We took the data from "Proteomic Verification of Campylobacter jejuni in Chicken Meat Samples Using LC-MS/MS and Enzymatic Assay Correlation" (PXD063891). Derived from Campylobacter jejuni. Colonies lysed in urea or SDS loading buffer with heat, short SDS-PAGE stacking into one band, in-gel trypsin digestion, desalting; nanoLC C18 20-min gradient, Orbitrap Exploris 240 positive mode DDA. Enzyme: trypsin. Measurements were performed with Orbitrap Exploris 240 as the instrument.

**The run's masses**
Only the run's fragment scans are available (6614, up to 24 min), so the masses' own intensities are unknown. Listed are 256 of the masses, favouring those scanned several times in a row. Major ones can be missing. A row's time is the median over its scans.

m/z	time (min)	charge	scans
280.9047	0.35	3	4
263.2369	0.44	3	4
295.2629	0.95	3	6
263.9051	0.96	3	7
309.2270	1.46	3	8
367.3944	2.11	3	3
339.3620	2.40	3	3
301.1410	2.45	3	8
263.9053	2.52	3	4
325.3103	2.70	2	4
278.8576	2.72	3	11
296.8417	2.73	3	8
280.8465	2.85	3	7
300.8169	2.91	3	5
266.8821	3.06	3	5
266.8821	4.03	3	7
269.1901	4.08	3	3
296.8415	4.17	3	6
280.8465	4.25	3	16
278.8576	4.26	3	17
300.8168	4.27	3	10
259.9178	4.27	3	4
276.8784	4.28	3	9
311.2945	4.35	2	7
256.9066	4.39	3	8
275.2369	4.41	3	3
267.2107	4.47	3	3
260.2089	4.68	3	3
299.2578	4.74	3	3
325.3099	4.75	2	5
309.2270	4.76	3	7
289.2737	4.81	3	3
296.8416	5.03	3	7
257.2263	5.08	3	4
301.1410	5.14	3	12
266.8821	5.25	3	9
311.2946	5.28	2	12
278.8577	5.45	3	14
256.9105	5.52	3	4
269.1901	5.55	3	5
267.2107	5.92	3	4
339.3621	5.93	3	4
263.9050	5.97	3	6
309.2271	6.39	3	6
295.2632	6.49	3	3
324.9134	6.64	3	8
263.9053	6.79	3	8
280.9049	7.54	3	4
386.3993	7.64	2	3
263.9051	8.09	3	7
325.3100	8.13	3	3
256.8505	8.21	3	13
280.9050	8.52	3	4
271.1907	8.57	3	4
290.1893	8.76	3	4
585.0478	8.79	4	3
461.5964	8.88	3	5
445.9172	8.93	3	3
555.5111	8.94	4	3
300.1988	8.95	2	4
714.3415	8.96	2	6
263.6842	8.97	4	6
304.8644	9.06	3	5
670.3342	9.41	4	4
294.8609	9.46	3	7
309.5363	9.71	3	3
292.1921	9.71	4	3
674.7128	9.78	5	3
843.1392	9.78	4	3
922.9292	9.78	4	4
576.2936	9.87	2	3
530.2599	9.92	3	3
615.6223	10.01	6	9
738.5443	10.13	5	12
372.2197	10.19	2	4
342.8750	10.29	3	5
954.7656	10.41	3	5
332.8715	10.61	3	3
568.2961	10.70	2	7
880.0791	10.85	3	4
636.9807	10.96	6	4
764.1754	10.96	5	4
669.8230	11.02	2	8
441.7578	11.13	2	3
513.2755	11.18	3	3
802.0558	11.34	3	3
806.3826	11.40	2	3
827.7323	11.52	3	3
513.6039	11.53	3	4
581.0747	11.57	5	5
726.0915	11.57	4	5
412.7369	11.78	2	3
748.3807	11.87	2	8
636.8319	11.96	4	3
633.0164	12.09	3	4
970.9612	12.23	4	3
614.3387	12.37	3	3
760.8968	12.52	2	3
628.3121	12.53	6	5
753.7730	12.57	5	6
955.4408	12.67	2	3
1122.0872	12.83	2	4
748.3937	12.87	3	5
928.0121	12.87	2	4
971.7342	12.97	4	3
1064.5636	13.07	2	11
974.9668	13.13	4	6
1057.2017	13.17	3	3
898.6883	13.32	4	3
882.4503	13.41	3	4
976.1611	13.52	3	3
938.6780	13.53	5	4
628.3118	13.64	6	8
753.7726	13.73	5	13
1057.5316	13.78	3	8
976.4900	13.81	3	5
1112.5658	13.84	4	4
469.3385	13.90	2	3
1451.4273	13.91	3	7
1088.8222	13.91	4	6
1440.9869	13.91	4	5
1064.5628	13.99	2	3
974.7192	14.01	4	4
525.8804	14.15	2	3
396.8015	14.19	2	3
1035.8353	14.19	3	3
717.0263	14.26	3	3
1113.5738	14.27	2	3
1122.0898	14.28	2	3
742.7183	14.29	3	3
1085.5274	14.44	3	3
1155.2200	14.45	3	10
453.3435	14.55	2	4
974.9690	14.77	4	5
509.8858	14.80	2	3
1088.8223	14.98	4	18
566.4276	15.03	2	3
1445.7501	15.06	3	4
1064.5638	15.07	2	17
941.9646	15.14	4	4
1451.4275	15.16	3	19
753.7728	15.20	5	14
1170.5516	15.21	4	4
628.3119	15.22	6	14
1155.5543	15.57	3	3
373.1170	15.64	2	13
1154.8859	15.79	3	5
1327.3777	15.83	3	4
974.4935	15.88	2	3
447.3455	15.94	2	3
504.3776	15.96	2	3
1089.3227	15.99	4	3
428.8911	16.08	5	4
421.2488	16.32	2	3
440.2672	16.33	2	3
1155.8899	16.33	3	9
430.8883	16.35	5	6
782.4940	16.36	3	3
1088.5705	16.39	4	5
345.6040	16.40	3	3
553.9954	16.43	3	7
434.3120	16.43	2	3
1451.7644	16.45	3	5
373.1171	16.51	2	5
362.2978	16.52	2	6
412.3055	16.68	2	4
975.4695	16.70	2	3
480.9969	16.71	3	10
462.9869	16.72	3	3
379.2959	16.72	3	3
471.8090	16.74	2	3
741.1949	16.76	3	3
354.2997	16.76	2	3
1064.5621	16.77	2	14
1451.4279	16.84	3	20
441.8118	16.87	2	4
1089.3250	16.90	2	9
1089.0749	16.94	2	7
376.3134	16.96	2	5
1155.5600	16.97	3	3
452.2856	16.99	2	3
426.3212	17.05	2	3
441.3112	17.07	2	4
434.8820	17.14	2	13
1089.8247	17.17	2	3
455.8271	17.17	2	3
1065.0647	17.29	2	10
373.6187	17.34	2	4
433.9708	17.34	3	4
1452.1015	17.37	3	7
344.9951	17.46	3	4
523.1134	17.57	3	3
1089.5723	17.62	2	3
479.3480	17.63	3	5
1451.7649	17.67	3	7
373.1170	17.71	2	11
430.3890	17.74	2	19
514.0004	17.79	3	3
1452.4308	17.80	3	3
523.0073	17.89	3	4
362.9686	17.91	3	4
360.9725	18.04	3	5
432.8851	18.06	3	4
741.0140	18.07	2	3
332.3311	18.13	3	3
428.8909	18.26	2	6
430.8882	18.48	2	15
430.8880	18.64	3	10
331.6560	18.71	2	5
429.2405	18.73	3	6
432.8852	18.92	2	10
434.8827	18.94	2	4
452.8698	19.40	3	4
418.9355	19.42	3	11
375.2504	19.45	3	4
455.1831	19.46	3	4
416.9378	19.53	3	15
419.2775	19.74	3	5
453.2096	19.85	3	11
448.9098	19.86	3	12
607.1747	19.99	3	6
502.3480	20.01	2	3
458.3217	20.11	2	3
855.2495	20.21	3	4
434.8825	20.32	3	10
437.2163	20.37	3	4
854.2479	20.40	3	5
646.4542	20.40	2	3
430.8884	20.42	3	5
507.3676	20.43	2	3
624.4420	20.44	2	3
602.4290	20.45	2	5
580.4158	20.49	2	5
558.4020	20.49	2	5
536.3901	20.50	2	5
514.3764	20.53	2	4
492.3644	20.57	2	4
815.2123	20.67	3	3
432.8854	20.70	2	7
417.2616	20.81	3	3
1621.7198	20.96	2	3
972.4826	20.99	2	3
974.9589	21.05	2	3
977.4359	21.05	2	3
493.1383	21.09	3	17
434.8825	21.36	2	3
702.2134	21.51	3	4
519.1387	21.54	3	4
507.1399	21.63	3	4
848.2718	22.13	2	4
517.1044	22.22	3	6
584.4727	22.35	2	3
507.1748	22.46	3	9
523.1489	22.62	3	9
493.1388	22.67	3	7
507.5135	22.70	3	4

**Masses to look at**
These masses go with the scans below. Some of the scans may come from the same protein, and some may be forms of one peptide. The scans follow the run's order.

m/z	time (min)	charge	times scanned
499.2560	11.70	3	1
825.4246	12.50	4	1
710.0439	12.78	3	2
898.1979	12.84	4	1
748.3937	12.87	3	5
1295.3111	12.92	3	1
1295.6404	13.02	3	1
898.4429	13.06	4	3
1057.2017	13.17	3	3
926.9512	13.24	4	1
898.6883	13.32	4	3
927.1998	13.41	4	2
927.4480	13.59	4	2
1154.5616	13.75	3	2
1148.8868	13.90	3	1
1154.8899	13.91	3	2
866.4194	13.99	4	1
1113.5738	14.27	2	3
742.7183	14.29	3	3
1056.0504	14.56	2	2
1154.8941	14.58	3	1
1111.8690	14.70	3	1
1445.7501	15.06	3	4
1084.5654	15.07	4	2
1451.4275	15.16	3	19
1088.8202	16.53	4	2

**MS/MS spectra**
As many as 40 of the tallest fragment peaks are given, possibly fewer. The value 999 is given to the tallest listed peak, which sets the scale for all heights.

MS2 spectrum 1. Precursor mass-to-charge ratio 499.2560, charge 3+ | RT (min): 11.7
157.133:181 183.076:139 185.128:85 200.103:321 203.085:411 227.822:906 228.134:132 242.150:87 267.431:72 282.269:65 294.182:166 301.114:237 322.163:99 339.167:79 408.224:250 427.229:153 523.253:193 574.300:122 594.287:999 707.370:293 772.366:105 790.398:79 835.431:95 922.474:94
Matches:
1. AQLNFSGAIADNFK, toss-up
2. AQINFSGAIADNFK, toss-up
Mass alone cannot separate the I and L versions.
Fragment ions for the first candidate: 157.13 int(AI-CO), 183.08 b2-NH3, 185.13 int(AI), 200.10 b2, 228.13 int(LN), 242.15 int(QL), 294.18 y2, 301.11 int(ADN), 408.22 y3, 427.23 b4, 523.25 y4, 574.30 b5, 594.29 y5, 707.37 y6, 772.37 b8-NH3, 835.43 y8, 922.47 y9

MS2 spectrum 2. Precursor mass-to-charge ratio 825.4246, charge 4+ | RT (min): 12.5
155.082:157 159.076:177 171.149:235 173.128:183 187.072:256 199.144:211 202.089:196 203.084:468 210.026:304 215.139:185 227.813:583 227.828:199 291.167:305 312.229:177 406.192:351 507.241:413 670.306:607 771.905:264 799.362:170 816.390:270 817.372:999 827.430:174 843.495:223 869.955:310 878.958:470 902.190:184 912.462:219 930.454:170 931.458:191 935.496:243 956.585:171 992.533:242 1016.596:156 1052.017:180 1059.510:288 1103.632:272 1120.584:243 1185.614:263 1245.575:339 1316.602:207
Matches:
1. KDKATVTVIEDQGNLGSLLAGEEIFYTN[Deamidated]GSK, very likely
Fragment ions: 159.08 int(GE-CO), 187.07 int(GE), 291.17 y3, 406.19 y4, 507.24 y5, 670.31 y6, 799.36 y7-H2O, 817.37 y7, 843.50 b8, 869.96 b17-H2O 2+, 878.96 b17 2+, 912.46 y8-H2O, 930.45 y8, 931.46 y8 13C, 935.50 b18 2+, 956.59 b9, 1059.51 y9, 1120.58 b22 2+, 1245.58 y11, 1316.60 y12

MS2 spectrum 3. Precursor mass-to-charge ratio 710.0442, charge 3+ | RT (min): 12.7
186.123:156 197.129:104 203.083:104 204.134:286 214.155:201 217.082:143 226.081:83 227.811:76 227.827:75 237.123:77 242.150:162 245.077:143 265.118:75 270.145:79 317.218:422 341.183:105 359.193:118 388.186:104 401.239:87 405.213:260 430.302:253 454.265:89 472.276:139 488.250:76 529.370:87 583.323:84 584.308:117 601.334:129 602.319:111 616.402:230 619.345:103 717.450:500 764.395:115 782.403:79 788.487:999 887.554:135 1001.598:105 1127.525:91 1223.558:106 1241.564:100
Matches:
1. QLYLTYTDENVATSVILGK, very likely
Fragment ions: 186.12 y2-H2O, 204.13 y2, 214.16 a2, 217.08 int(TD), 237.12 int(TY-CO), 242.15 b2, 245.08 int(DE), 265.12 int(TY), 317.22 y3, 359.19 int(VATS), 388.19 b3-NH3, 401.24 int(TSVI), 405.21 b3, 430.30 y4, 529.37 y5, 601.33 b5-H2O, 602.32 b5-NH3, 616.40 y6, 619.35 b5, 717.45 y7, 764.40 b6-H2O, 782.40 b6, 788.49 y8, 887.55 y9, 1001.60 y10, 1127.53 b9, 1223.56 b10-H2O, 1241.56 b10

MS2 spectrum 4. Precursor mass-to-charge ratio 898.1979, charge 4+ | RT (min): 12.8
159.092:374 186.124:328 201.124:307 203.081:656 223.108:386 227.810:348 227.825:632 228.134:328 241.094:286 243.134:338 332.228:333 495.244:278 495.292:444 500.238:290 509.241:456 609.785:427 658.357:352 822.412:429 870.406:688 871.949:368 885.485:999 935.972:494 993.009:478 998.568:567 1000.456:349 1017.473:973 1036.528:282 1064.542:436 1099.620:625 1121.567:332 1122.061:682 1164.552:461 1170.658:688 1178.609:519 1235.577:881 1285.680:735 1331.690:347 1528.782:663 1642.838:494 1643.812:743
Matches:
1. KDLGNGNGNFFALNGSIEVNGWDATLGGLYYGKK, near certain
Fragment ions: 159.09 imm W, 186.12 int(GK), 201.12 int(SI), 228.13 int(LN), 243.13 int(IE), 332.23 y3, 495.29 y4, 500.24 b10-H2O 2+, 509.24 b10 2+, 609.79 b12-NH3 2+, 658.36 y5, 870.41 b9, 885.49 y8, 935.97 y17 2+, 998.57 y9, 1000.46 b10-NH3, 1017.47 b10, 1064.54 y20 2+, 1099.62 y10, 1121.57 y21 2+, 1122.06 y21 2+ 13C, 1164.55 b11, 1170.66 y11, 1235.58 b12, 1285.68 y12, 1528.78 y14, 1642.84 y15

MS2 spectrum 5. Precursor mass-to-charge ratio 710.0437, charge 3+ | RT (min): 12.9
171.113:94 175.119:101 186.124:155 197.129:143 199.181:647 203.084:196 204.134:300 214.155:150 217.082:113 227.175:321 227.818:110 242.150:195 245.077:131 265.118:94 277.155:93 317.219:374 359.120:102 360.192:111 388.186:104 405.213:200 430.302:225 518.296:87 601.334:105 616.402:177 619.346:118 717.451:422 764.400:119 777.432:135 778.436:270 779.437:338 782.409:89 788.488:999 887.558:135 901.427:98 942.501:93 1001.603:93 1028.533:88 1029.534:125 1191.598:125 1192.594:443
Same precursor as scan 3 and at about the same time. The peaks in common include that scan's y2, y3, y4, y6, y7, y8, y9 and y10.
Matches:
1. QLYLTYTDENVATSVILGK, very likely
2. QLYLTYTNEDVATSVILGK, long shot
Different peptides fit this precursor.
Fragment ions for the first candidate: 171.11 int(VA), 186.12 y2-H2O, 199.18 int(IL-CO), 204.13 y2, 214.16 a2, 217.08 int(TD), 227.18 int(IL), 242.15 b2, 245.08 int(DE), 265.12 int(TY), 277.16 int(LY), 317.22 y3, 359.12 int(DEN), 388.19 b3-NH3, 405.21 b3, 430.30 y4, 518.30 b4, 601.33 b5-H2O, 616.40 y6, 619.35 b5, 717.45 y7, 764.40 b6-H2O, 782.41 b6, 788.49 y8, 887.56 y9, 1001.60 y10

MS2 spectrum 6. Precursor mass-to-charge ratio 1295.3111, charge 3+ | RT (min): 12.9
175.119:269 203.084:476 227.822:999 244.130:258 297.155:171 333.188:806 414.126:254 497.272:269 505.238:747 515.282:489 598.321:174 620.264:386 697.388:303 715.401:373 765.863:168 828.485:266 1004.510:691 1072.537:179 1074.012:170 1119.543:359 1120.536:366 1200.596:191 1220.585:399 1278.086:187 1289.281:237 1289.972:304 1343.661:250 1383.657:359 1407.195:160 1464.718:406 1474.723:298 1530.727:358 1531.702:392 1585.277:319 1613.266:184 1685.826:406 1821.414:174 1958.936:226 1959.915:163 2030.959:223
Matches:
1. DKATVTVIEDQGNLGSLLAGEEIFYTNGSKLN[Deamidated]GDTGR, likely
2. DKATVTVIEDQGNLGSLLAGEEIFYTN[Deamidated]GSKLNGDTGR, long shot
The doubt is over which residue is modified.
Fragment ions for the first candidate: 175.12 y1, 244.13 b2, 297.16 b3-H2O, 333.19 y3, 497.27 b5-H2O, 505.24 y5, 515.28 b5, 598.32 b6-H2O, 620.26 y6, 697.39 b7-H2O, 715.40 b7, 765.86 y14 2+, 828.49 b8, 1119.54 y11, 1120.54 y11 13C, 1200.60 b11, 1220.59 y12, 1383.66 y13, 1530.73 y14, 1585.28 y30 2+, 1958.94 y18

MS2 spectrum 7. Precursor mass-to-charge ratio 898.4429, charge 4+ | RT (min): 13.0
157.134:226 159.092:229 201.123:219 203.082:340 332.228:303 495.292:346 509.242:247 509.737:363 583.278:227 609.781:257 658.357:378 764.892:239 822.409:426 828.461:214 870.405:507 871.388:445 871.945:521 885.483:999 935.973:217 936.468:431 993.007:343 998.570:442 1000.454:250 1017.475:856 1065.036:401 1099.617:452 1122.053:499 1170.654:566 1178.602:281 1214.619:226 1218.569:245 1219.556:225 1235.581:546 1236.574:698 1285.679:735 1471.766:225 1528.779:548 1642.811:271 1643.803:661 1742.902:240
Compared with scan 4, this peptide measures about 0.98 Da heavier. Shared peaks include scan 4's y4, y5, y8, y9, y10, y11, y12 and y14. Moved by the same mass, divided by the ion's charge: that scan's y15 to 1643.80, y17 2+ to 936.47, y20 2+ to 1065.04, y21 2+ to 1122.05.
Matches:
1. KDLGNGNGNFFALNGSIEVN[Deamidated]GWDATLGGLYYGKK, near certain
Fragment ions: 159.09 imm W, 201.12 int(SI), 332.23 y3, 495.29 y4, 509.24 b10 2+, 609.78 b12-NH3 2+, 658.36 y5, 764.89 y14 2+, 822.41 y15 2+, 828.46 y7, 870.41 b9, 871.95 y16 2+, 885.48 y8, 936.47 y17 2+, 993.01 y18 2+, 998.57 y9, 1000.45 b10-NH3, 1017.48 b10, 1065.04 y20 2+, 1099.62 y10, 1122.05 y21 2+, 1170.65 y11, 1178.60 y22 2+, 1235.58 b12, 1236.57 b12 13C, 1285.68 y12, 1471.77 y13, 1528.78 y14, 1643.80 y15

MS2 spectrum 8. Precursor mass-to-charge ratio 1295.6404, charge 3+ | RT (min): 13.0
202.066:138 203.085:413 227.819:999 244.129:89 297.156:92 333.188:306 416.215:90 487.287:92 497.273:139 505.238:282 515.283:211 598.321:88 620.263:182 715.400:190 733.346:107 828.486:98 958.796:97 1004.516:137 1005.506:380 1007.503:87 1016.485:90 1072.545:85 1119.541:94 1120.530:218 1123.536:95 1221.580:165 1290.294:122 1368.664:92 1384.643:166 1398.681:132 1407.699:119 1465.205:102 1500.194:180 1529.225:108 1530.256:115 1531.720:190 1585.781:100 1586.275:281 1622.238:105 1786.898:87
Matches:
1. DKATVTVIEDQGNLGSLLAGEEIFYTNGSKLN[Deamidated]GDTGR picked at isotope +1, very likely
Fragment ions: 244.13 b2, 297.16 b3-H2O, 333.19 y3, 416.22 b4, 487.29 a5, 497.27 b5-H2O, 505.24 y5, 515.28 b5, 598.32 b6-H2O, 620.26 y6, 715.40 b7, 733.35 y7, 828.49 b8, 1005.51 y10, 1072.55 b10, 1119.54 y11

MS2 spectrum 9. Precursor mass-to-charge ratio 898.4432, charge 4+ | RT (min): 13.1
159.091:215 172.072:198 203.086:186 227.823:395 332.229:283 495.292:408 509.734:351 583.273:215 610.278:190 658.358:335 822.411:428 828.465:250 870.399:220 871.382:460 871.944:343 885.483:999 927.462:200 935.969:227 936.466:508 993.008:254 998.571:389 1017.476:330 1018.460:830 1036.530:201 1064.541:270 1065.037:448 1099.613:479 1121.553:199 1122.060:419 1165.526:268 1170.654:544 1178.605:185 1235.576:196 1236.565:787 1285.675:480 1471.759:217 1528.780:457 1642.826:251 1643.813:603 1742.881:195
The same precursor as scan 7 and at about the same time. Recurring here: that scan's y15, y15 2+, y16 2+, y17 2+, y18 2+, y20 2+, y21 2+ and y22 2+.
Matches:
1. KDLGNGNGNFFALNGSIEVN[Deamidated]GWDATLGGLYYGKK, likely
2. KDLGN[Deamidated]GNGNFFALNGSIEVNGWDATLGGLYYGKK, long shot
3. KDLGNGN[Deamidated]GNFFALNGSIEVNGWDATLGGLYYGKK, long shot
The doubt is over which residue is modified.
Fragment ions for the first candidate: 159.09 imm W, 172.07 int(GN), 332.23 y3, 495.29 y4, 658.36 y5, 822.41 y15 2+, 828.47 y7, 870.40 b9, 871.94 y16 2+, 885.48 y8, 927.46 y17-H2O 2+, 936.47 y17 2+, 993.01 y18 2+, 998.57 y9, 1017.48 b10, 1036.53 y19 2+, 1065.04 y20 2+, 1099.61 y10, 1122.06 y21 2+, 1170.65 y11, 1178.61 y22 2+, 1235.58 b12, 1285.68 y12, 1471.76 y13, 1528.78 y14, 1643.81 y15, 1742.88 y16

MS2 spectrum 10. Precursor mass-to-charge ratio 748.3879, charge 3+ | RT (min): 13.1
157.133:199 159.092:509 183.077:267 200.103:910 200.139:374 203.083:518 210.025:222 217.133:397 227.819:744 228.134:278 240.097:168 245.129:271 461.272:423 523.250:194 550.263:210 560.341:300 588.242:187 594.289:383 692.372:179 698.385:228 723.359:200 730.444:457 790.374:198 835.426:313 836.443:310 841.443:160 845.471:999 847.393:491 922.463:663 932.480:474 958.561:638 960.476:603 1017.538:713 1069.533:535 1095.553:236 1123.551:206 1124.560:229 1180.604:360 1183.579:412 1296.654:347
Matches:
1. QQLNTIWTDNAIDGLVGTGVK, very likely
Fragment ions: 159.09 imm W, 240.10 b2-NH3, 461.27 y5, 560.34 y6, 698.39 b6, 730.44 y8, 845.47 y9, 958.56 y10

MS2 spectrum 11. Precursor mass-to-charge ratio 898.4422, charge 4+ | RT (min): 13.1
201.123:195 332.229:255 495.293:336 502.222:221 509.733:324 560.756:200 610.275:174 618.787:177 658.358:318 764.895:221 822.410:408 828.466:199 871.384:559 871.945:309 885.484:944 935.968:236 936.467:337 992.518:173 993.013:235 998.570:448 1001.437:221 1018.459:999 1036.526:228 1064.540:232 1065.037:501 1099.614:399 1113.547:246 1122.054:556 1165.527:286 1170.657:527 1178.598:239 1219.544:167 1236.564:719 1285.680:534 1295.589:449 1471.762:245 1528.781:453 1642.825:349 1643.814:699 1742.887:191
Matches:
1. KDLGN[Deamidated]GNGNFFALNGSIEVNGWDATLGGLYYGKK, toss-up
2. KDLGNGN[Deamidated]GNFFALNGSIEVNGWDATLGGLYYGKK, toss-up
3. KDLGNGNGN[Deamidated]FFALNGSIEVNGWDATLGGLYYGKK, long shot
The doubt is over which residue is modified.
Fragment ions for the first candidate: 201.12 int(SI), 332.23 y3, 495.29 y4, 509.73 b10 2+, 610.28 b12-NH3 2+, 618.79 b12 2+, 658.36 y5, 764.90 y14 2+, 828.47 y7, 871.38 b9, 885.48 y8, 935.97 y17 2+, 936.47 y17 2+ 13C, 992.52 y18 2+, 993.01 y18 2+ 13C, 998.57 y9, 1001.44 b10-NH3, 1018.46 b10, 1064.54 y20 2+, 1065.04 y20 2+ 13C, 1099.61 y10, 1165.53 b11, 1170.66 y11, 1219.54 b12-NH3, 1236.56 b12, 1285.68 y12, 1471.76 y13, 1528.78 y14, 1642.83 y15

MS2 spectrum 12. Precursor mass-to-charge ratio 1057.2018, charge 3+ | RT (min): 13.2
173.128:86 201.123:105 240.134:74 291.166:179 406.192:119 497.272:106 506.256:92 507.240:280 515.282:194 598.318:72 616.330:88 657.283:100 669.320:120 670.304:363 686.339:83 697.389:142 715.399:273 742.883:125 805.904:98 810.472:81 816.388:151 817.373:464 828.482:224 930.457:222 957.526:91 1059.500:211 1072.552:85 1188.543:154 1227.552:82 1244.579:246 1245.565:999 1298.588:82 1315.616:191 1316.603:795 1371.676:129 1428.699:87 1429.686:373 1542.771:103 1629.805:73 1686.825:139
Matches:
1. DKATVTVIEDQGNLGSLLAGEEIFYTNGSK, near certain
Fragment ions: 291.17 y3, 497.27 b5-H2O, 506.26 y5, 515.28 b5, 598.32 b6-H2O, 616.33 b6, 669.32 y6, 686.34 b13 2+, 697.39 b7-H2O, 715.40 b7, 742.88 b14 2+, 805.90 b16-H2O 2+, 810.47 b8-H2O, 816.39 y7, 828.48 b8, 957.53 b9, 1072.55 b10, 1227.55 y11-NH3, 1244.58 y11, 1298.59 y12-NH3, 1315.62 y12, 1371.68 b13, 1428.70 y13

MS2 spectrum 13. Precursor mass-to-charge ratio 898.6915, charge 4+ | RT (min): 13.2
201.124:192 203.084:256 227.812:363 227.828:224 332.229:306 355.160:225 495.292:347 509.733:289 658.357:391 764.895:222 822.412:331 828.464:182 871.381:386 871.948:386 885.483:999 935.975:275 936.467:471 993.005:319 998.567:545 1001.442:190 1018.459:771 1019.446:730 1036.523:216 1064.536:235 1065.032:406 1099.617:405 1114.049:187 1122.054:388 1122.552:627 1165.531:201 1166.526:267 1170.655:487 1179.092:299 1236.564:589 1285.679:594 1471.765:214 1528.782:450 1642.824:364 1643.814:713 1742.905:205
Matches:
1. KDLGN[Deamidated]GNGNFFALNGSIEVNGWDATLGGLYYGKK picked at isotope +1, toss-up
2. KDLGNGN[Deamidated]GNFFALNGSIEVNGWDATLGGLYYGKK picked at isotope +1, toss-up
3. KDLGNGNGN[Deamidated]FFALNGSIEVNGWDATLGGLYYGKK picked at isotope +1, long shot
Fragment ions for the first candidate: 201.12 int(SI), 332.23 y3, 495.29 y4, 509.73 b10 2+, 658.36 y5, 764.90 y14 2+, 828.46 y7, 885.48 y8, 935.98 y17 2+, 998.57 y9, 1001.44 b10-NH3, 1018.46 b10, 1064.54 y20 2+, 1065.03 y20 2+ 13C, 1099.62 y10, 1165.53 b11, 1166.53 b11 13C, 1170.66 y11, 1236.56 b12, 1285.68 y12, 1471.77 y13, 1528.78 y14, 1642.82 y15, 1643.81 y15 13C

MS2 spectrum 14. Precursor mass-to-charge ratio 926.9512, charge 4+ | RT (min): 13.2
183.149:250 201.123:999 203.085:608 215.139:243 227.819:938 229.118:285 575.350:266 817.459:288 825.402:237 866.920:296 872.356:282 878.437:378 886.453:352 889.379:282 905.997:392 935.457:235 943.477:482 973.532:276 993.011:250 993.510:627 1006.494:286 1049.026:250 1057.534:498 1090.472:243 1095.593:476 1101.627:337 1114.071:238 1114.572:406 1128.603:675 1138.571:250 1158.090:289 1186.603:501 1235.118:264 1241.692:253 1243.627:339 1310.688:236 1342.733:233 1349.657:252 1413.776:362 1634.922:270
Matches:
1. DLGNGNGNFFALNGSIEVNGWDATLGGLYYGKKDK, very likely
Fragment ions: 201.12 a2, 215.14 int(TL), 229.12 b2, 575.35 y5, 872.36 b9-NH3, 886.45 y16 2+, 889.38 b9, 943.48 y17 2+, 993.01 y18 2+, 1049.03 y19-NH3 2+, 1057.53 y19 2+, 1114.07 y20 2+, 1114.57 y20 2+ 13C, 1128.60 y10, 1241.69 y11, 1342.73 y12, 1413.78 y13

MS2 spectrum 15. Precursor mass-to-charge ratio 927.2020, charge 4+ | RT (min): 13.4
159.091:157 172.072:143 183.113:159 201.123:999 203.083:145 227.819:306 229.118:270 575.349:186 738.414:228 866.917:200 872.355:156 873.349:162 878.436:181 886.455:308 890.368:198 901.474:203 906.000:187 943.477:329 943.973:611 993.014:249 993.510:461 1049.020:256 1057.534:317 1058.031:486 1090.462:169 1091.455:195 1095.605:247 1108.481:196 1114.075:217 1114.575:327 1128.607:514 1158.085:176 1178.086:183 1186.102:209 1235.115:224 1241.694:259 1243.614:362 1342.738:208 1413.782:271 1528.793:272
Matches:
1. DLGN[Deamidated]GNGNFFALNGSIEVNGWDATLGGLYYGKKDK, toss-up
2. DLGNGN[Deamidated]GNFFALNGSIEVNGWDATLGGLYYGKKDK, toss-up
3. DLGNGNGNFFALN[Deamidated]GSIEVNGWDATLGGLYYGKKDK, long shot
4. DLGNGNGN[Deamidated]FFALNGSIEVNGWDATLGGLYYGKKDK, long shot
The doubt is over which residue is modified.
Fragment ions for the first candidate: 159.09 imm W, 172.07 int(GN), 201.12 a2, 229.12 b2, 575.35 y5, 738.41 y6, 872.36 b9-H2O, 873.35 b9-NH3, 886.46 y16 2+, 890.37 b9, 901.47 y7, 943.48 y17 2+, 943.97 y17 2+ 13C, 993.01 y18 2+, 993.51 y18 2+ 13C, 1049.02 y19-NH3 2+, 1057.53 y19 2+, 1058.03 y19 2+ 13C, 1090.46 b11-H2O, 1091.46 b11-NH3, 1108.48 b11, 1114.08 y20 2+, 1114.58 y20 2+ 13C, 1128.61 y10, 1186.10 y22 2+, 1241.69 y11, 1342.74 y12, 1413.78 y13, 1528.79 y14

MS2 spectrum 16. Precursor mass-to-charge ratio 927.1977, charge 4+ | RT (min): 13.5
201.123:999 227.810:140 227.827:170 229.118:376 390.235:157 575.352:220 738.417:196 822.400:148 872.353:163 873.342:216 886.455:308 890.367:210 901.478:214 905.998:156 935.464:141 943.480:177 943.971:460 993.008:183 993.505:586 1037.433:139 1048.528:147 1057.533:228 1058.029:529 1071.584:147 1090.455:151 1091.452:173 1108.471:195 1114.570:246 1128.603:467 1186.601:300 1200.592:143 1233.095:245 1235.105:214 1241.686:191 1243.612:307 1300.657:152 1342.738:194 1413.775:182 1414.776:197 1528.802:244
Matches:
1. DLGN[Deamidated]GNGNFFALNGSIEVNGWDATLGGLYYGKKDK, toss-up
2. DLGNGN[Deamidated]GNFFALNGSIEVNGWDATLGGLYYGKKDK, long shot
3. DLGNGNGNFFALNGSIEVN[Deamidated]GWDATLGGLYYGKKDK, long shot
The doubt is over which residue is modified.
Fragment ions for the first candidate: 201.12 a2, 229.12 b2, 390.24 y3, 575.35 y5, 738.42 y6, 872.35 b9-H2O, 873.34 b9-NH3, 886.46 y16 2+, 890.37 b9, 901.48 y7, 943.48 y17 2+, 993.01 y18 2+, 1037.43 b10, 1048.53 y19-H2O 2+, 1057.53 y19 2+, 1058.03 y19 2+ 13C, 1071.58 y9, 1090.46 b11-H2O, 1091.45 b11-NH3, 1108.47 b11, 1128.60 y10, 1241.69 y11, 1342.74 y12, 1413.78 y13, 1414.78 y13 13C, 1528.80 y14

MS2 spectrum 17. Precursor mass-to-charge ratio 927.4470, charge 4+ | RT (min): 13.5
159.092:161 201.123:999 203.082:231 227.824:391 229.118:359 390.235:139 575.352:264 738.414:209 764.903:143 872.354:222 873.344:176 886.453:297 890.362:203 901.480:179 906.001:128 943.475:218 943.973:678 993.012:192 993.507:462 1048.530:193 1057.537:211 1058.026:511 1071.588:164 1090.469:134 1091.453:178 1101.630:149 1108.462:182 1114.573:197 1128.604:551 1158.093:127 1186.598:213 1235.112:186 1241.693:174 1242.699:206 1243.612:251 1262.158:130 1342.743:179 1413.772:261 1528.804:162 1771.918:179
Matches:
1. DLGNGNGNFFALNGSIEVN[Deamidated]GWDATLGGLYYGKKDK picked at isotope +1, likely
2. DLGN[Deamidated]GNGNFFALNGSIEVNGWDATLGGLYYGKKDK picked at isotope +1, long shot
3. DLGNGN[Deamidated]GNFFALNGSIEVNGWDATLGGLYYGKKDK picked at isotope +1, long shot
Fragment ions for the first candidate: 159.09 imm W, 201.12 a2, 229.12 b2, 390.24 y3, 575.35 y5, 738.41 y6, 764.90 y14 2+, 872.35 b9-NH3, 886.45 y16 2+, 901.48 y7, 943.97 y17 2+, 993.51 y18 2+, 1058.03 y19 2+, 1071.59 y9, 1090.47 b11-NH3, 1114.57 y20 2+, 1128.60 y10, 1158.09 y21 2+, 1186.60 y22 2+, 1235.11 y23-NH3 2+, 1241.69 y11, 1242.70 y11 13C, 1243.61 y23 2+, 1342.74 y12, 1413.77 y13, 1528.80 y14, 1771.92 y16

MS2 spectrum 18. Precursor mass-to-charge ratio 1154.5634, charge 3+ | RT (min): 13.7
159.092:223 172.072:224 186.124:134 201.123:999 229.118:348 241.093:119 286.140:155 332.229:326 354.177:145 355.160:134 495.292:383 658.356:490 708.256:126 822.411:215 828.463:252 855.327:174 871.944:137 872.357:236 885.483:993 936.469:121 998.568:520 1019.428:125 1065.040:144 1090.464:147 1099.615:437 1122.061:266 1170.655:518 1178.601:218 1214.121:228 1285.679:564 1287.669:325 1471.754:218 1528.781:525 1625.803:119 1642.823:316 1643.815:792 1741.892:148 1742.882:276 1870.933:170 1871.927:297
Relative to scan 4, this peptide measures about 128.09 Da lighter. Recurring here: scan 4's y5, y8, y9, y10, y11, y12, y14 and y15.
Matches:
1. DLGNGNGNFFALNGSIEVNGWDATLGGLYYGKK, near certain
Fragment ions: 159.09 imm W, 172.07 int(GN), 186.12 int(GK), 201.12 a2, 229.12 b2, 286.14 b3, 332.23 y3, 495.29 y4, 658.36 y5, 828.46 y7, 872.36 b9-NH3, 885.48 y8, 998.57 y9, 1019.43 b10-NH3, 1090.46 b11-NH3, 1099.62 y10, 1170.66 y11, 1285.68 y12, 1471.75 y13, 1528.78 y14, 1625.80 y15-NH3, 1642.82 y15, 1741.89 y16, 1742.88 y16 13C, 1870.93 y17, 1871.93 y17 13C

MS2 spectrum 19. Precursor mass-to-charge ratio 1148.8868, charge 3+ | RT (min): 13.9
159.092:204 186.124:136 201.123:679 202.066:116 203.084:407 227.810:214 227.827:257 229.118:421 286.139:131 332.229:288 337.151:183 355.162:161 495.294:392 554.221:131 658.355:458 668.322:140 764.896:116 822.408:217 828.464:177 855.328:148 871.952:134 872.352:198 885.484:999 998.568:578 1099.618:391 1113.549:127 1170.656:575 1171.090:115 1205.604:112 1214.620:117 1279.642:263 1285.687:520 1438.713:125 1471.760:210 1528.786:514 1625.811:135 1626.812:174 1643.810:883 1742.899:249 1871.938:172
Matches:
1. DLGNGN[Ammonia-loss]GNFFALNGSIEVNGWDATLGGLYYGKK, long shot
2. DLGN[Ammonia-loss]GNGNFFALNGSIEVNGWDATLGGLYYGKK, long shot
3. DLGNGNGN[Ammonia-loss]FFALNGSIEVNGWDATLGGLYYGKK, long shot
The doubt is over which residue is modified.
Fragment ions for the first candidate: 159.09 imm W, 186.12 int(GK), 201.12 a2, 229.12 b2, 286.14 b3, 332.23 y3, 495.29 y4, 554.22 b6, 658.36 y5, 764.90 y14 2+, 828.46 y7, 855.33 b9-NH3, 872.35 b9, 885.48 y8, 998.57 y9, 1099.62 y10, 1170.66 y11, 1285.69 y12, 1471.76 y13, 1528.79 y14, 1625.81 y15-NH3, 1626.81 y15-NH3 13C

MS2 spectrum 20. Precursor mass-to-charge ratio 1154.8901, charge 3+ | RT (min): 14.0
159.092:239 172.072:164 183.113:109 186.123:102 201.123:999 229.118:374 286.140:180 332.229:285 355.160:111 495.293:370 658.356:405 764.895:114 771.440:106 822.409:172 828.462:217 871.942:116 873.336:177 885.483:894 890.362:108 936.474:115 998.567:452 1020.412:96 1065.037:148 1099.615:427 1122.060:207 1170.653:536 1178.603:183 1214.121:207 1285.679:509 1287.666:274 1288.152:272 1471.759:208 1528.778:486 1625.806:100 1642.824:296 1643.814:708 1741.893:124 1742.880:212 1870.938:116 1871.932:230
Relative to scan 18, this peptide measures about 0.98 Da heavier. The peaks in common include that scan's y7, y8, y9, y10, y11, y12, y13 and y14. Shifted by that mass: that scan's y15 to 1643.81, y16 to 1742.88, y17 to 1871.93.
Matches:
1. DLGNGNGNFFALNGSIEVN[Deamidated]GWDATLGGLYYGKK, near certain
Fragment ions: 159.09 imm W, 172.07 int(GN), 186.12 int(GK), 201.12 a2, 229.12 b2, 286.14 b3, 332.23 y3, 495.29 y4, 658.36 y5, 764.90 y14 2+, 771.44 y6, 822.41 y15 2+, 828.46 y7, 871.94 y16 2+, 885.48 y8, 936.47 y17 2+, 998.57 y9, 1065.04 y20 2+, 1099.62 y10, 1122.06 y21 2+, 1170.65 y11, 1178.60 y22 2+, 1214.12 y23 2+, 1285.68 y12, 1471.76 y13, 1528.78 y14, 1625.81 y15-H2O, 1643.81 y15, 1742.88 y16, 1871.93 y17

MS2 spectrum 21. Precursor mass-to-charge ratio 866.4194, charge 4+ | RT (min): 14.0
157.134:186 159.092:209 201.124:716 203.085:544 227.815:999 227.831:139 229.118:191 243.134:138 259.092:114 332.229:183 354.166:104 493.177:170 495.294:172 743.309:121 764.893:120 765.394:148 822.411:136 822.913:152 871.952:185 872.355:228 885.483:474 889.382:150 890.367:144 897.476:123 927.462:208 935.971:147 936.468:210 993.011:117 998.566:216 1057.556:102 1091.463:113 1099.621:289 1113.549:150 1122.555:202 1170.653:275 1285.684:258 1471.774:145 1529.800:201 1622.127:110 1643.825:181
Same neutral mass as scan 20, in a different charge state and at about the same time. The peaks in common include scan 20's y11, y12, y13, y14 2+, y15, y15 2+, y16 2+ and y17 2+.
Matches:
1. DLGNGNGNFFALNGSIEVN[Deamidated]GWDATLGGLYYGKK, very likely
Fragment ions: 159.09 imm W, 201.12 a2, 229.12 b2, 243.13 int(IE), 332.23 y3, 495.29 y4, 764.89 y14 2+, 765.39 y14 2+ 13C, 822.41 y15 2+, 822.91 y15 2+ 13C, 871.95 y16 2+, 872.36 b9-NH3, 885.48 y8, 889.38 b9, 927.46 y17-H2O 2+, 936.47 y17 2+, 993.01 y18 2+, 998.57 y9, 1099.62 y10, 1113.55 y21-NH3 2+, 1170.65 y11, 1285.68 y12, 1471.77 y13, 1643.83 y15

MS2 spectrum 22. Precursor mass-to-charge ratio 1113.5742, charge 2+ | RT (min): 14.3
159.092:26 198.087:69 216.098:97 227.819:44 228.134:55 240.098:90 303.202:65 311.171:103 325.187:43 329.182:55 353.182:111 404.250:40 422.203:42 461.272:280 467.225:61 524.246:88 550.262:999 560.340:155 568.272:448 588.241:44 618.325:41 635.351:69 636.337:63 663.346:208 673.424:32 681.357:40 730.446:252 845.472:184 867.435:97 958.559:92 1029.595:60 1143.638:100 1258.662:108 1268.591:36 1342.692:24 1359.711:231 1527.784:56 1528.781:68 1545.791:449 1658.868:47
Compared with scan 10, the neutral mass is about 17.01 Da lighter. The peaks in common include that scan's y5, y6, y8, y9 and y10.
Matches:
1. [Gln->pyro-Glu]-QQLNTIWTDNAIDGLVGTGVK, near certain
Fragment ions: 159.09 imm W, 198.09 int(NT-H2O), 216.10 int(NT), 228.13 int(LN), 240.10 b2, 303.20 y3, 311.17 int(LNT-H2O), 325.19 a3, 329.18 int(LNT), 353.18 b3, 404.25 y4, 461.27 y5, 467.23 b4, 550.26 b5-H2O, 560.34 y6, 568.27 b5, 663.35 b6-H2O, 673.42 y7, 681.36 b6, 730.45 y8, 845.47 y9, 867.44 b7, 958.56 y10, 1029.60 y11, 1143.64 y12, 1258.66 y13, 1268.59 b11, 1342.69 y14-NH3, 1359.71 y14, 1527.78 y15-H2O, 1528.78 y15-H2O 13C, 1545.79 y15, 1658.87 y16

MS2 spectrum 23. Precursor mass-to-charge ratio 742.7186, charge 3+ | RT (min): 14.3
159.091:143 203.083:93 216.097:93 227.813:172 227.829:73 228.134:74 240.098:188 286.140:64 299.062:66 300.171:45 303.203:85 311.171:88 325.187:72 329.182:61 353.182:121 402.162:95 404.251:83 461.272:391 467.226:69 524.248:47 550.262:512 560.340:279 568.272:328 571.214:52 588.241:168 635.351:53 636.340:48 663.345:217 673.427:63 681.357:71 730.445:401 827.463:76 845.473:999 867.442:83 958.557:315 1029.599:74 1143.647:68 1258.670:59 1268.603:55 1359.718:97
The same neutral mass as scan 22, at another charge and at about the same time. Shared peaks include scan 22's y7, y8, y9, y10, y11, y12, y13 and y14.
Matches:
1. [Gln->pyro-Glu]-QQLNTIWTDNAIDGLVGTGVK, near certain
Fragment ions: 159.09 imm W, 216.10 int(NT), 228.13 int(LN), 240.10 b2, 286.14 int(IDG), 300.17 int(IW), 303.20 y3, 311.17 int(LNT-H2O), 325.19 a3, 329.18 int(LNT), 353.18 b3, 402.16 int(TDNA), 404.25 y4, 461.27 y5, 467.23 b4, 550.26 b5-H2O, 560.34 y6, 568.27 b5, 663.35 b6-H2O, 673.43 y7, 681.36 b6, 730.45 y8, 827.46 y9-H2O, 845.47 y9, 867.44 b7, 958.56 y10, 1029.60 y11, 1143.65 y12, 1258.67 y13, 1268.60 b11, 1359.72 y14

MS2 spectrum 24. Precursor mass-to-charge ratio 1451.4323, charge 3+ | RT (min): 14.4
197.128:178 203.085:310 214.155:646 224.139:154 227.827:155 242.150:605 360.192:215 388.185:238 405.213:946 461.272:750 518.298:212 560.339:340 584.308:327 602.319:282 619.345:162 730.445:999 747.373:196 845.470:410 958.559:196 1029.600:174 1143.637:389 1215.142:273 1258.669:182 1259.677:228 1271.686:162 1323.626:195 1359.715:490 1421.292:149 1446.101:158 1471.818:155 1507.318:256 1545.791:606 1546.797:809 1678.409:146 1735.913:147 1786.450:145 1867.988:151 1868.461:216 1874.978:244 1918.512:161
Compared with scan 10, this peptide measures about 2109.13 Da heavier. The peaks in common include that scan's y5, y6, y8, y9 and y10.
Matches:
1. QLYLTYTDENVATSVILGKQQLNTIWTDNAIDGLVGTGVK, very likely
Fragment ions: 214.16 a2, 224.14 b2-H2O, 242.15 b2, 388.19 b3-NH3, 405.21 b3, 461.27 y5, 518.30 b4, 560.34 y6, 602.32 b5-NH3, 619.35 b5, 730.45 y8, 845.47 y9, 958.56 y10, 1029.60 y11, 1143.64 y12, 1258.67 y13, 1259.68 y13 13C, 1359.72 y14, 1545.79 y15, 1546.80 y15 13C

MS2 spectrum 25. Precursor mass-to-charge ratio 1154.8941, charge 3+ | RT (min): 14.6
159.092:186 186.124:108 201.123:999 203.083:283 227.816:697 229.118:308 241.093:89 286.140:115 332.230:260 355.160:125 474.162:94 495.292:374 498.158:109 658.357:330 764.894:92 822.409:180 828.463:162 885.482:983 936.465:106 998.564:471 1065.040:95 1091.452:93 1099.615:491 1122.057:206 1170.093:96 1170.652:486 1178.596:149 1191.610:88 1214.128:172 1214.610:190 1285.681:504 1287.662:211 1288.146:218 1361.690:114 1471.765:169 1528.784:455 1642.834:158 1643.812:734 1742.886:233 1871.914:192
The same neutral mass as scan 21, at another charge. The peaks in common include that scan's y10, y11, y12, y13, y14 2+, y15, y15 2+ and y17 2+.
Matches:
1. DLGNGNGNFFALNGSIEVN[Deamidated]GWDATLGGLYYGKK, near certain
Fragment ions: 159.09 imm W, 186.12 int(GK), 201.12 a2, 229.12 b2, 286.14 b3, 332.23 y3, 474.16 int(N[Deamidated]GWD), 495.29 y4, 658.36 y5, 764.89 y14 2+, 822.41 y15 2+, 828.46 y7, 885.48 y8, 936.47 y17 2+, 998.56 y9, 1065.04 y20 2+, 1099.62 y10, 1122.06 y21 2+, 1170.09 y22-NH3 2+, 1170.65 y11, 1178.60 y22 2+, 1214.13 y23 2+, 1285.68 y12, 1287.66 y24 2+, 1471.77 y13, 1528.78 y14, 1643.81 y15, 1742.89 y16, 1871.91 y17

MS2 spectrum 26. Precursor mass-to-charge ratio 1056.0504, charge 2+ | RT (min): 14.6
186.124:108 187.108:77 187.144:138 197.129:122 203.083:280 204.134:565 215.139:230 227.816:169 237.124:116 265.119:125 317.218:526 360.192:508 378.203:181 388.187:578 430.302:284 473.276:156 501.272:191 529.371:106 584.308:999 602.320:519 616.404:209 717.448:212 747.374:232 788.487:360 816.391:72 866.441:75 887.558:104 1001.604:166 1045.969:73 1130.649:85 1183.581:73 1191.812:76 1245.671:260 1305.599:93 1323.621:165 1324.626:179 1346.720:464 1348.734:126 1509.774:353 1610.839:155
Compared with scan 5, the neutral mass is about 17.02 Da lighter. Shared peaks include that scan's y2, y3, y4, y6, y7, y8, y9 and y10. Shifted by that mass: that scan's b3 to 388.19, b4 to 501.27, b5 to 602.32.
Matches:
1. [Gln->pyro-Glu]-QLYLTYTDENVATSVILGK, near certain
Fragment ions: 186.12 y2-H2O, 187.11 y2-NH3, 187.14 int(LT-CO), 197.13 a2, 204.13 y2, 215.14 int(LT), 237.12 int(TY-CO), 265.12 int(TY), 317.22 y3, 360.19 a3, 378.20 int(YLT), 388.19 b3, 430.30 y4, 473.28 a4, 501.27 b4, 529.37 y5, 584.31 b5-H2O, 602.32 b5, 616.40 y6, 717.45 y7, 747.37 b6-H2O, 788.49 y8, 866.44 b7, 887.56 y9, 1001.60 y10, 1130.65 y11, 1245.67 y12, 1305.60 b11-H2O, 1323.62 b11, 1324.63 b11 13C, 1346.72 y13, 1509.77 y14, 1610.84 y15

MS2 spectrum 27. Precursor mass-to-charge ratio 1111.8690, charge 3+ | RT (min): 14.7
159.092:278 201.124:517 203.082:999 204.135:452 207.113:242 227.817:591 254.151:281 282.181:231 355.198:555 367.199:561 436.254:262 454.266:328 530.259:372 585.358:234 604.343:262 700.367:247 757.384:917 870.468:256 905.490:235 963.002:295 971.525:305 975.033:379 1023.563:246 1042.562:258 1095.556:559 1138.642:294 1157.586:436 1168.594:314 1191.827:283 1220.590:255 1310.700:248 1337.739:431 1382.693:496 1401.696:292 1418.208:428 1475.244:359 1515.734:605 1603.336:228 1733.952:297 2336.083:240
Against scan 18, the neutral mass is about 128.08 Da lighter. Shifted by that mass: that scan's y5 to 530.26 (y4 here), y7 to 700.37 (y6 here), y8 to 757.38 (y7 here), y9 to 870.47 (y8 here), y10 to 971.53 (y9 here).
Matches:
1. DLGNGNGNFFALNGSIEVNGWDATLGGLYYGK, very likely
Fragment ions: 159.09 imm W, 201.12 a2, 204.14 y2, 367.20 y3, 530.26 y4, 700.37 y6, 757.38 y7, 870.47 y8, 971.53 y9, 1042.56 y10, 1157.59 y11, 1220.59 b12, 1382.69 y13-H2O, 1515.73 y29-H2O 2+

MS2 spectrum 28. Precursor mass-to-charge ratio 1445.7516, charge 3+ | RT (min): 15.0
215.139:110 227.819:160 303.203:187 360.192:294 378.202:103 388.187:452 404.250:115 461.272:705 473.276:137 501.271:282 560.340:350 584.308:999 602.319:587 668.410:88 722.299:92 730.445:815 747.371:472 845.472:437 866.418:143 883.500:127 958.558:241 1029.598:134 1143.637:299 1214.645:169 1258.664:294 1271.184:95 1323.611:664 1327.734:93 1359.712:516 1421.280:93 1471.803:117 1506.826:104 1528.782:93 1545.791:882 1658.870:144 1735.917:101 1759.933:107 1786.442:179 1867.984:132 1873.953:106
Against scan 24, this peptide measures about 17.04 Da lighter. Shared peaks include scan 24's y8, y9, y10, y11, y12, y13, y14 and y15.
Matches:
1. [Gln->pyro-Glu]-QLYLTYTDENVATSVILGKQQLNTIWTDNAIDGLVGTGVK, near certain
Fragment ions: 215.14 int(LT), 303.20 y3, 360.19 a3, 378.20 int(YLT), 388.19 b3, 404.25 y4, 461.27 y5, 473.28 a4, 501.27 b4, 560.34 y6, 584.31 b5-H2O, 602.32 b5, 730.45 y8, 747.37 b6-H2O, 845.47 y9, 958.56 y10, 1029.60 y11, 1143.64 y12, 1214.65 y23 2+, 1258.66 y13, 1271.18 y24 2+, 1323.61 b11, 1327.73 y25 2+, 1359.71 y14, 1506.83 y29 2+, 1545.79 y15, 1658.87 y16, 1759.93 y17, 1873.95 y18

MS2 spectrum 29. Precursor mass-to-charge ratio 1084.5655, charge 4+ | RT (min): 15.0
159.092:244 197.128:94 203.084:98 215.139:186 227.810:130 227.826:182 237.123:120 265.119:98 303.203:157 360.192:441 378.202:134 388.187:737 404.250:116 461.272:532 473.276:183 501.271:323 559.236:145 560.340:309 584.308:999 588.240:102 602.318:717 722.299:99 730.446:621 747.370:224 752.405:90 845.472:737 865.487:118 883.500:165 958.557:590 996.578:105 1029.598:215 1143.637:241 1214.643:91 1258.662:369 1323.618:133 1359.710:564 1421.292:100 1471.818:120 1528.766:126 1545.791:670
Same neutral mass as scan 28, at another charge and at about the same time. Recurring here: that scan's y9, y10, y11, y12, y13, y14, y15 and y23 2+.
Matches:
1. [Gln->pyro-Glu]-QLYLTYTDENVATSVILGKQQLNTIWTDNAIDGLVGTGVK, very likely
Fragment ions: 159.09 imm W, 197.13 a2, 215.14 int(LT), 237.12 int(TY-CO), 265.12 int(TY), 303.20 y3, 360.19 a3, 378.20 int(YLT), 388.19 b3, 404.25 y4, 461.27 y5, 473.28 a4, 501.27 b4, 560.34 y6, 584.31 b5-H2O, 602.32 b5, 730.45 y8, 747.37 b6-H2O, 845.47 y9, 958.56 y10, 1029.60 y11, 1143.64 y12, 1214.64 y23 2+, 1258.66 y13, 1323.62 b11, 1359.71 y14, 1528.77 y15-NH3, 1545.79 y15

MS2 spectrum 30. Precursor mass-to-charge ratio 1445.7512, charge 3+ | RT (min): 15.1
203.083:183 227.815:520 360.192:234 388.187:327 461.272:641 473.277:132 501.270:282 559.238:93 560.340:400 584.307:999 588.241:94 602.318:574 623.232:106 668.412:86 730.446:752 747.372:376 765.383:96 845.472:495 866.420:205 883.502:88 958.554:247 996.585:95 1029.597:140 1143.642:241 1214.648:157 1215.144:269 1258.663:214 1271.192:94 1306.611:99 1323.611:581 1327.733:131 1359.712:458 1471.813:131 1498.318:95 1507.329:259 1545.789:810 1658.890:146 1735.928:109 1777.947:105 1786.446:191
Same neutral mass as scan 29, at another charge and at about the same time. The peaks in common include that scan's y9, y10, y11, y12, y13, y14, y15 and y23 2+.
Matches:
1. [Gln->pyro-Glu]-QLYLTYTDENVATSVILGKQQLNTIWTDNAIDGLVGTGVK, near certain
Fragment ions: 360.19 a3, 388.19 b3, 461.27 y5, 473.28 a4, 501.27 b4, 560.34 y6, 584.31 b5-H2O, 602.32 b5, 730.45 y8, 747.37 b6-H2O, 765.38 b6, 845.47 y9, 958.55 y10, 1029.60 y11, 1143.64 y12, 1214.65 y23 2+, 1215.14 y23 2+ 13C, 1258.66 y13, 1271.19 y24 2+, 1323.61 b11, 1327.73 y25 2+, 1359.71 y14, 1498.32 y29-NH3 2+, 1545.79 y15

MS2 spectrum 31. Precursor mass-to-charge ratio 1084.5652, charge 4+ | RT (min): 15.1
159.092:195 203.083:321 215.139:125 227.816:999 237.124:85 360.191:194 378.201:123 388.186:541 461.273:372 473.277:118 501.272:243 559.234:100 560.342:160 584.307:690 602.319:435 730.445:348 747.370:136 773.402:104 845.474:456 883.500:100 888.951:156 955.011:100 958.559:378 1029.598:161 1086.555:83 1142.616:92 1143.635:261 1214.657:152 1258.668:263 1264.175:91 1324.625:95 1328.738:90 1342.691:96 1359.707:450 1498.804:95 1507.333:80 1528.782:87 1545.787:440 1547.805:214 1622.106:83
The same neutral mass as scan 30, in a different charge state and at about the same time. Recurring here: that scan's y9, y10, y11, y12, y13, y14, y15 and y23 2+.
Matches:
1. [Gln->pyro-Glu]-QLYLTYTDENVATSVILGKQQLNTIWTDNAIDGLVGTGVK, very likely
Fragment ions: 159.09 imm W, 215.14 int(LT), 360.19 a3, 378.20 int(YLT), 388.19 b3, 461.27 y5, 473.28 a4, 501.27 b4, 560.34 y6, 584.31 b5-H2O, 602.32 b5, 730.45 y8, 747.37 b6-H2O, 773.40 y15 2+, 845.47 y9, 958.56 y10, 1029.60 y11, 1143.64 y12, 1214.66 y23 2+, 1258.67 y13, 1342.69 y14-NH3, 1359.71 y14, 1528.78 y15-NH3, 1545.79 y15

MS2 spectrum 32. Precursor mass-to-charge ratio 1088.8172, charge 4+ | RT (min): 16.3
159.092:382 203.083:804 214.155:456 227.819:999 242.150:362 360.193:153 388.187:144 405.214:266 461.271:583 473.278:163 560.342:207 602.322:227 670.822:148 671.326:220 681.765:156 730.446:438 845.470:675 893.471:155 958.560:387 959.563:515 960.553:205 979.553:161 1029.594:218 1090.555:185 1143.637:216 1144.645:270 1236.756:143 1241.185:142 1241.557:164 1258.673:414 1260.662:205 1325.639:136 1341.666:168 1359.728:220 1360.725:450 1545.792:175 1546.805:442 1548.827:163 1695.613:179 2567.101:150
Same neutral mass as scan 24, at another charge, but 2 min later. The peaks in common include scan 24's y6, y8, y9, y10, y11, y12, y13 and y15.
Matches:
1. QLYLTYTDENVATSVILGKQQLNTIWTDNAIDGLVGTGVK, very likely
Fragment ions: 159.09 imm W, 214.16 a2, 242.15 b2, 388.19 b3-NH3, 405.21 b3, 461.27 y5, 560.34 y6, 602.32 b5-NH3, 730.45 y8, 845.47 y9, 958.56 y10, 1029.59 y11, 1143.64 y12, 1144.65 y12 13C, 1241.56 b10, 1258.67 y13, 1545.79 y15

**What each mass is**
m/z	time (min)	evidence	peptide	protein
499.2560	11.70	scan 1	AQLNFSGAIADNFK (I or L uncertain)	cmp
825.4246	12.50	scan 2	KDKATVTVIEDQGNLGSLLAGEEIFYTN[Deamidated]GSK	cmp
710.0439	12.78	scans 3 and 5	QLYLTYTDENVATSVILGK	cmp
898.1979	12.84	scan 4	KDLGNGNGNFFALNGSIEVNGWDATLGGLYYGKK	cmp
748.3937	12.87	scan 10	QQLNTIWTDNAIDGLVGTGVK	cmp
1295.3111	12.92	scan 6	DKATVTVIEDQGNLGSLLAGEEIFYTNGSKLN[Deamidated]GDTGR (site uncertain)	cmp
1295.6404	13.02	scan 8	DKATVTVIEDQGNLGSLLAGEEIFYTNGSKLN[Deamidated]GDTGR picked at isotope +1	cmp
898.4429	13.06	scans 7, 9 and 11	KDLGNGNGNFFALNGSIEVN[Deamidated]GWDATLGGLYYGKK	cmp
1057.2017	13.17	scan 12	DKATVTVIEDQGNLGSLLAGEEIFYTNGSK	cmp
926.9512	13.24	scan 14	DLGNGNGNFFALNGSIEVNGWDATLGGLYYGKKDK	cmp
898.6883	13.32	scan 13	KDLGN[Deamidated]GNGNFFALNGSIEVNGWDATLGGLYYGKK picked at isotope +1 (uncertain)	cmp
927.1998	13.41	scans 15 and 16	DLGN[Deamidated]GNGNFFALNGSIEVNGWDATLGGLYYGKKDK (site uncertain)	cmp
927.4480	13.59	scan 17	DLGNGNGNFFALNGSIEVN[Deamidated]GWDATLGGLYYGKKDK picked at isotope +1 (uncertain)	cmp
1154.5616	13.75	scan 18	DLGNGNGNFFALNGSIEVNGWDATLGGLYYGKK	cmp
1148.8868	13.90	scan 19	DLGNGN[Ammonia-loss]GNFFALNGSIEVNGWDATLGGLYYGKK (only a guess)	cmp, if the peptide is right
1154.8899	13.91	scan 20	DLGNGNGNFFALNGSIEVN[Deamidated]GWDATLGGLYYGKK	cmp
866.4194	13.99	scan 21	DLGNGNGNFFALNGSIEVN[Deamidated]GWDATLGGLYYGKK	cmp
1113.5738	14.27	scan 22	[Gln->pyro-Glu]-QQLNTIWTDNAIDGLVGTGVK	cmp
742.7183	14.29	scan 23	[Gln->pyro-Glu]-QQLNTIWTDNAIDGLVGTGVK	cmp
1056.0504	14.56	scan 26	[Gln->pyro-Glu]-QLYLTYTDENVATSVILGK	cmp
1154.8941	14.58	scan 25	DLGNGNGNFFALNGSIEVN[Deamidated]GWDATLGGLYYGKK	cmp
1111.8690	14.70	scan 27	DLGNGNGNFFALNGSIEVNGWDATLGGLYYGK	cmp
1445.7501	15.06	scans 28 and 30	[Gln->pyro-Glu]-QLYLTYTDENVATSVILGKQQLNTIWTDNAIDGLVGTGVK	cmp
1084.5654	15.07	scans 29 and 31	[Gln->pyro-Glu]-QLYLTYTDENVATSVILGKQQLNTIWTDNAIDGLVGTGVK	cmp
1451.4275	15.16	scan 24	QLYLTYTDENVATSVILGKQQLNTIWTDNAIDGLVGTGVK	cmp
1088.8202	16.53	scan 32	QLYLTYTDENVATSVILGKQQLNTIWTDNAIDGLVGTGVK	cmp

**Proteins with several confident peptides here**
- Scans 1, 2, 3, 4, 5, 6, 7, 8, 9, 10, 11, 12, 13, 14, 15, 16, 17, 18, 20, 21, 22, 23, 24, 25, 26, 27, 28, 29, 30, 31 and 32: 11 peptides of Major outer membrane protein (cmp, J9PEU1). These scans cover residues 72-85, 122-161 and 263-333 of its 416 residues. Scan 19 may belong here too.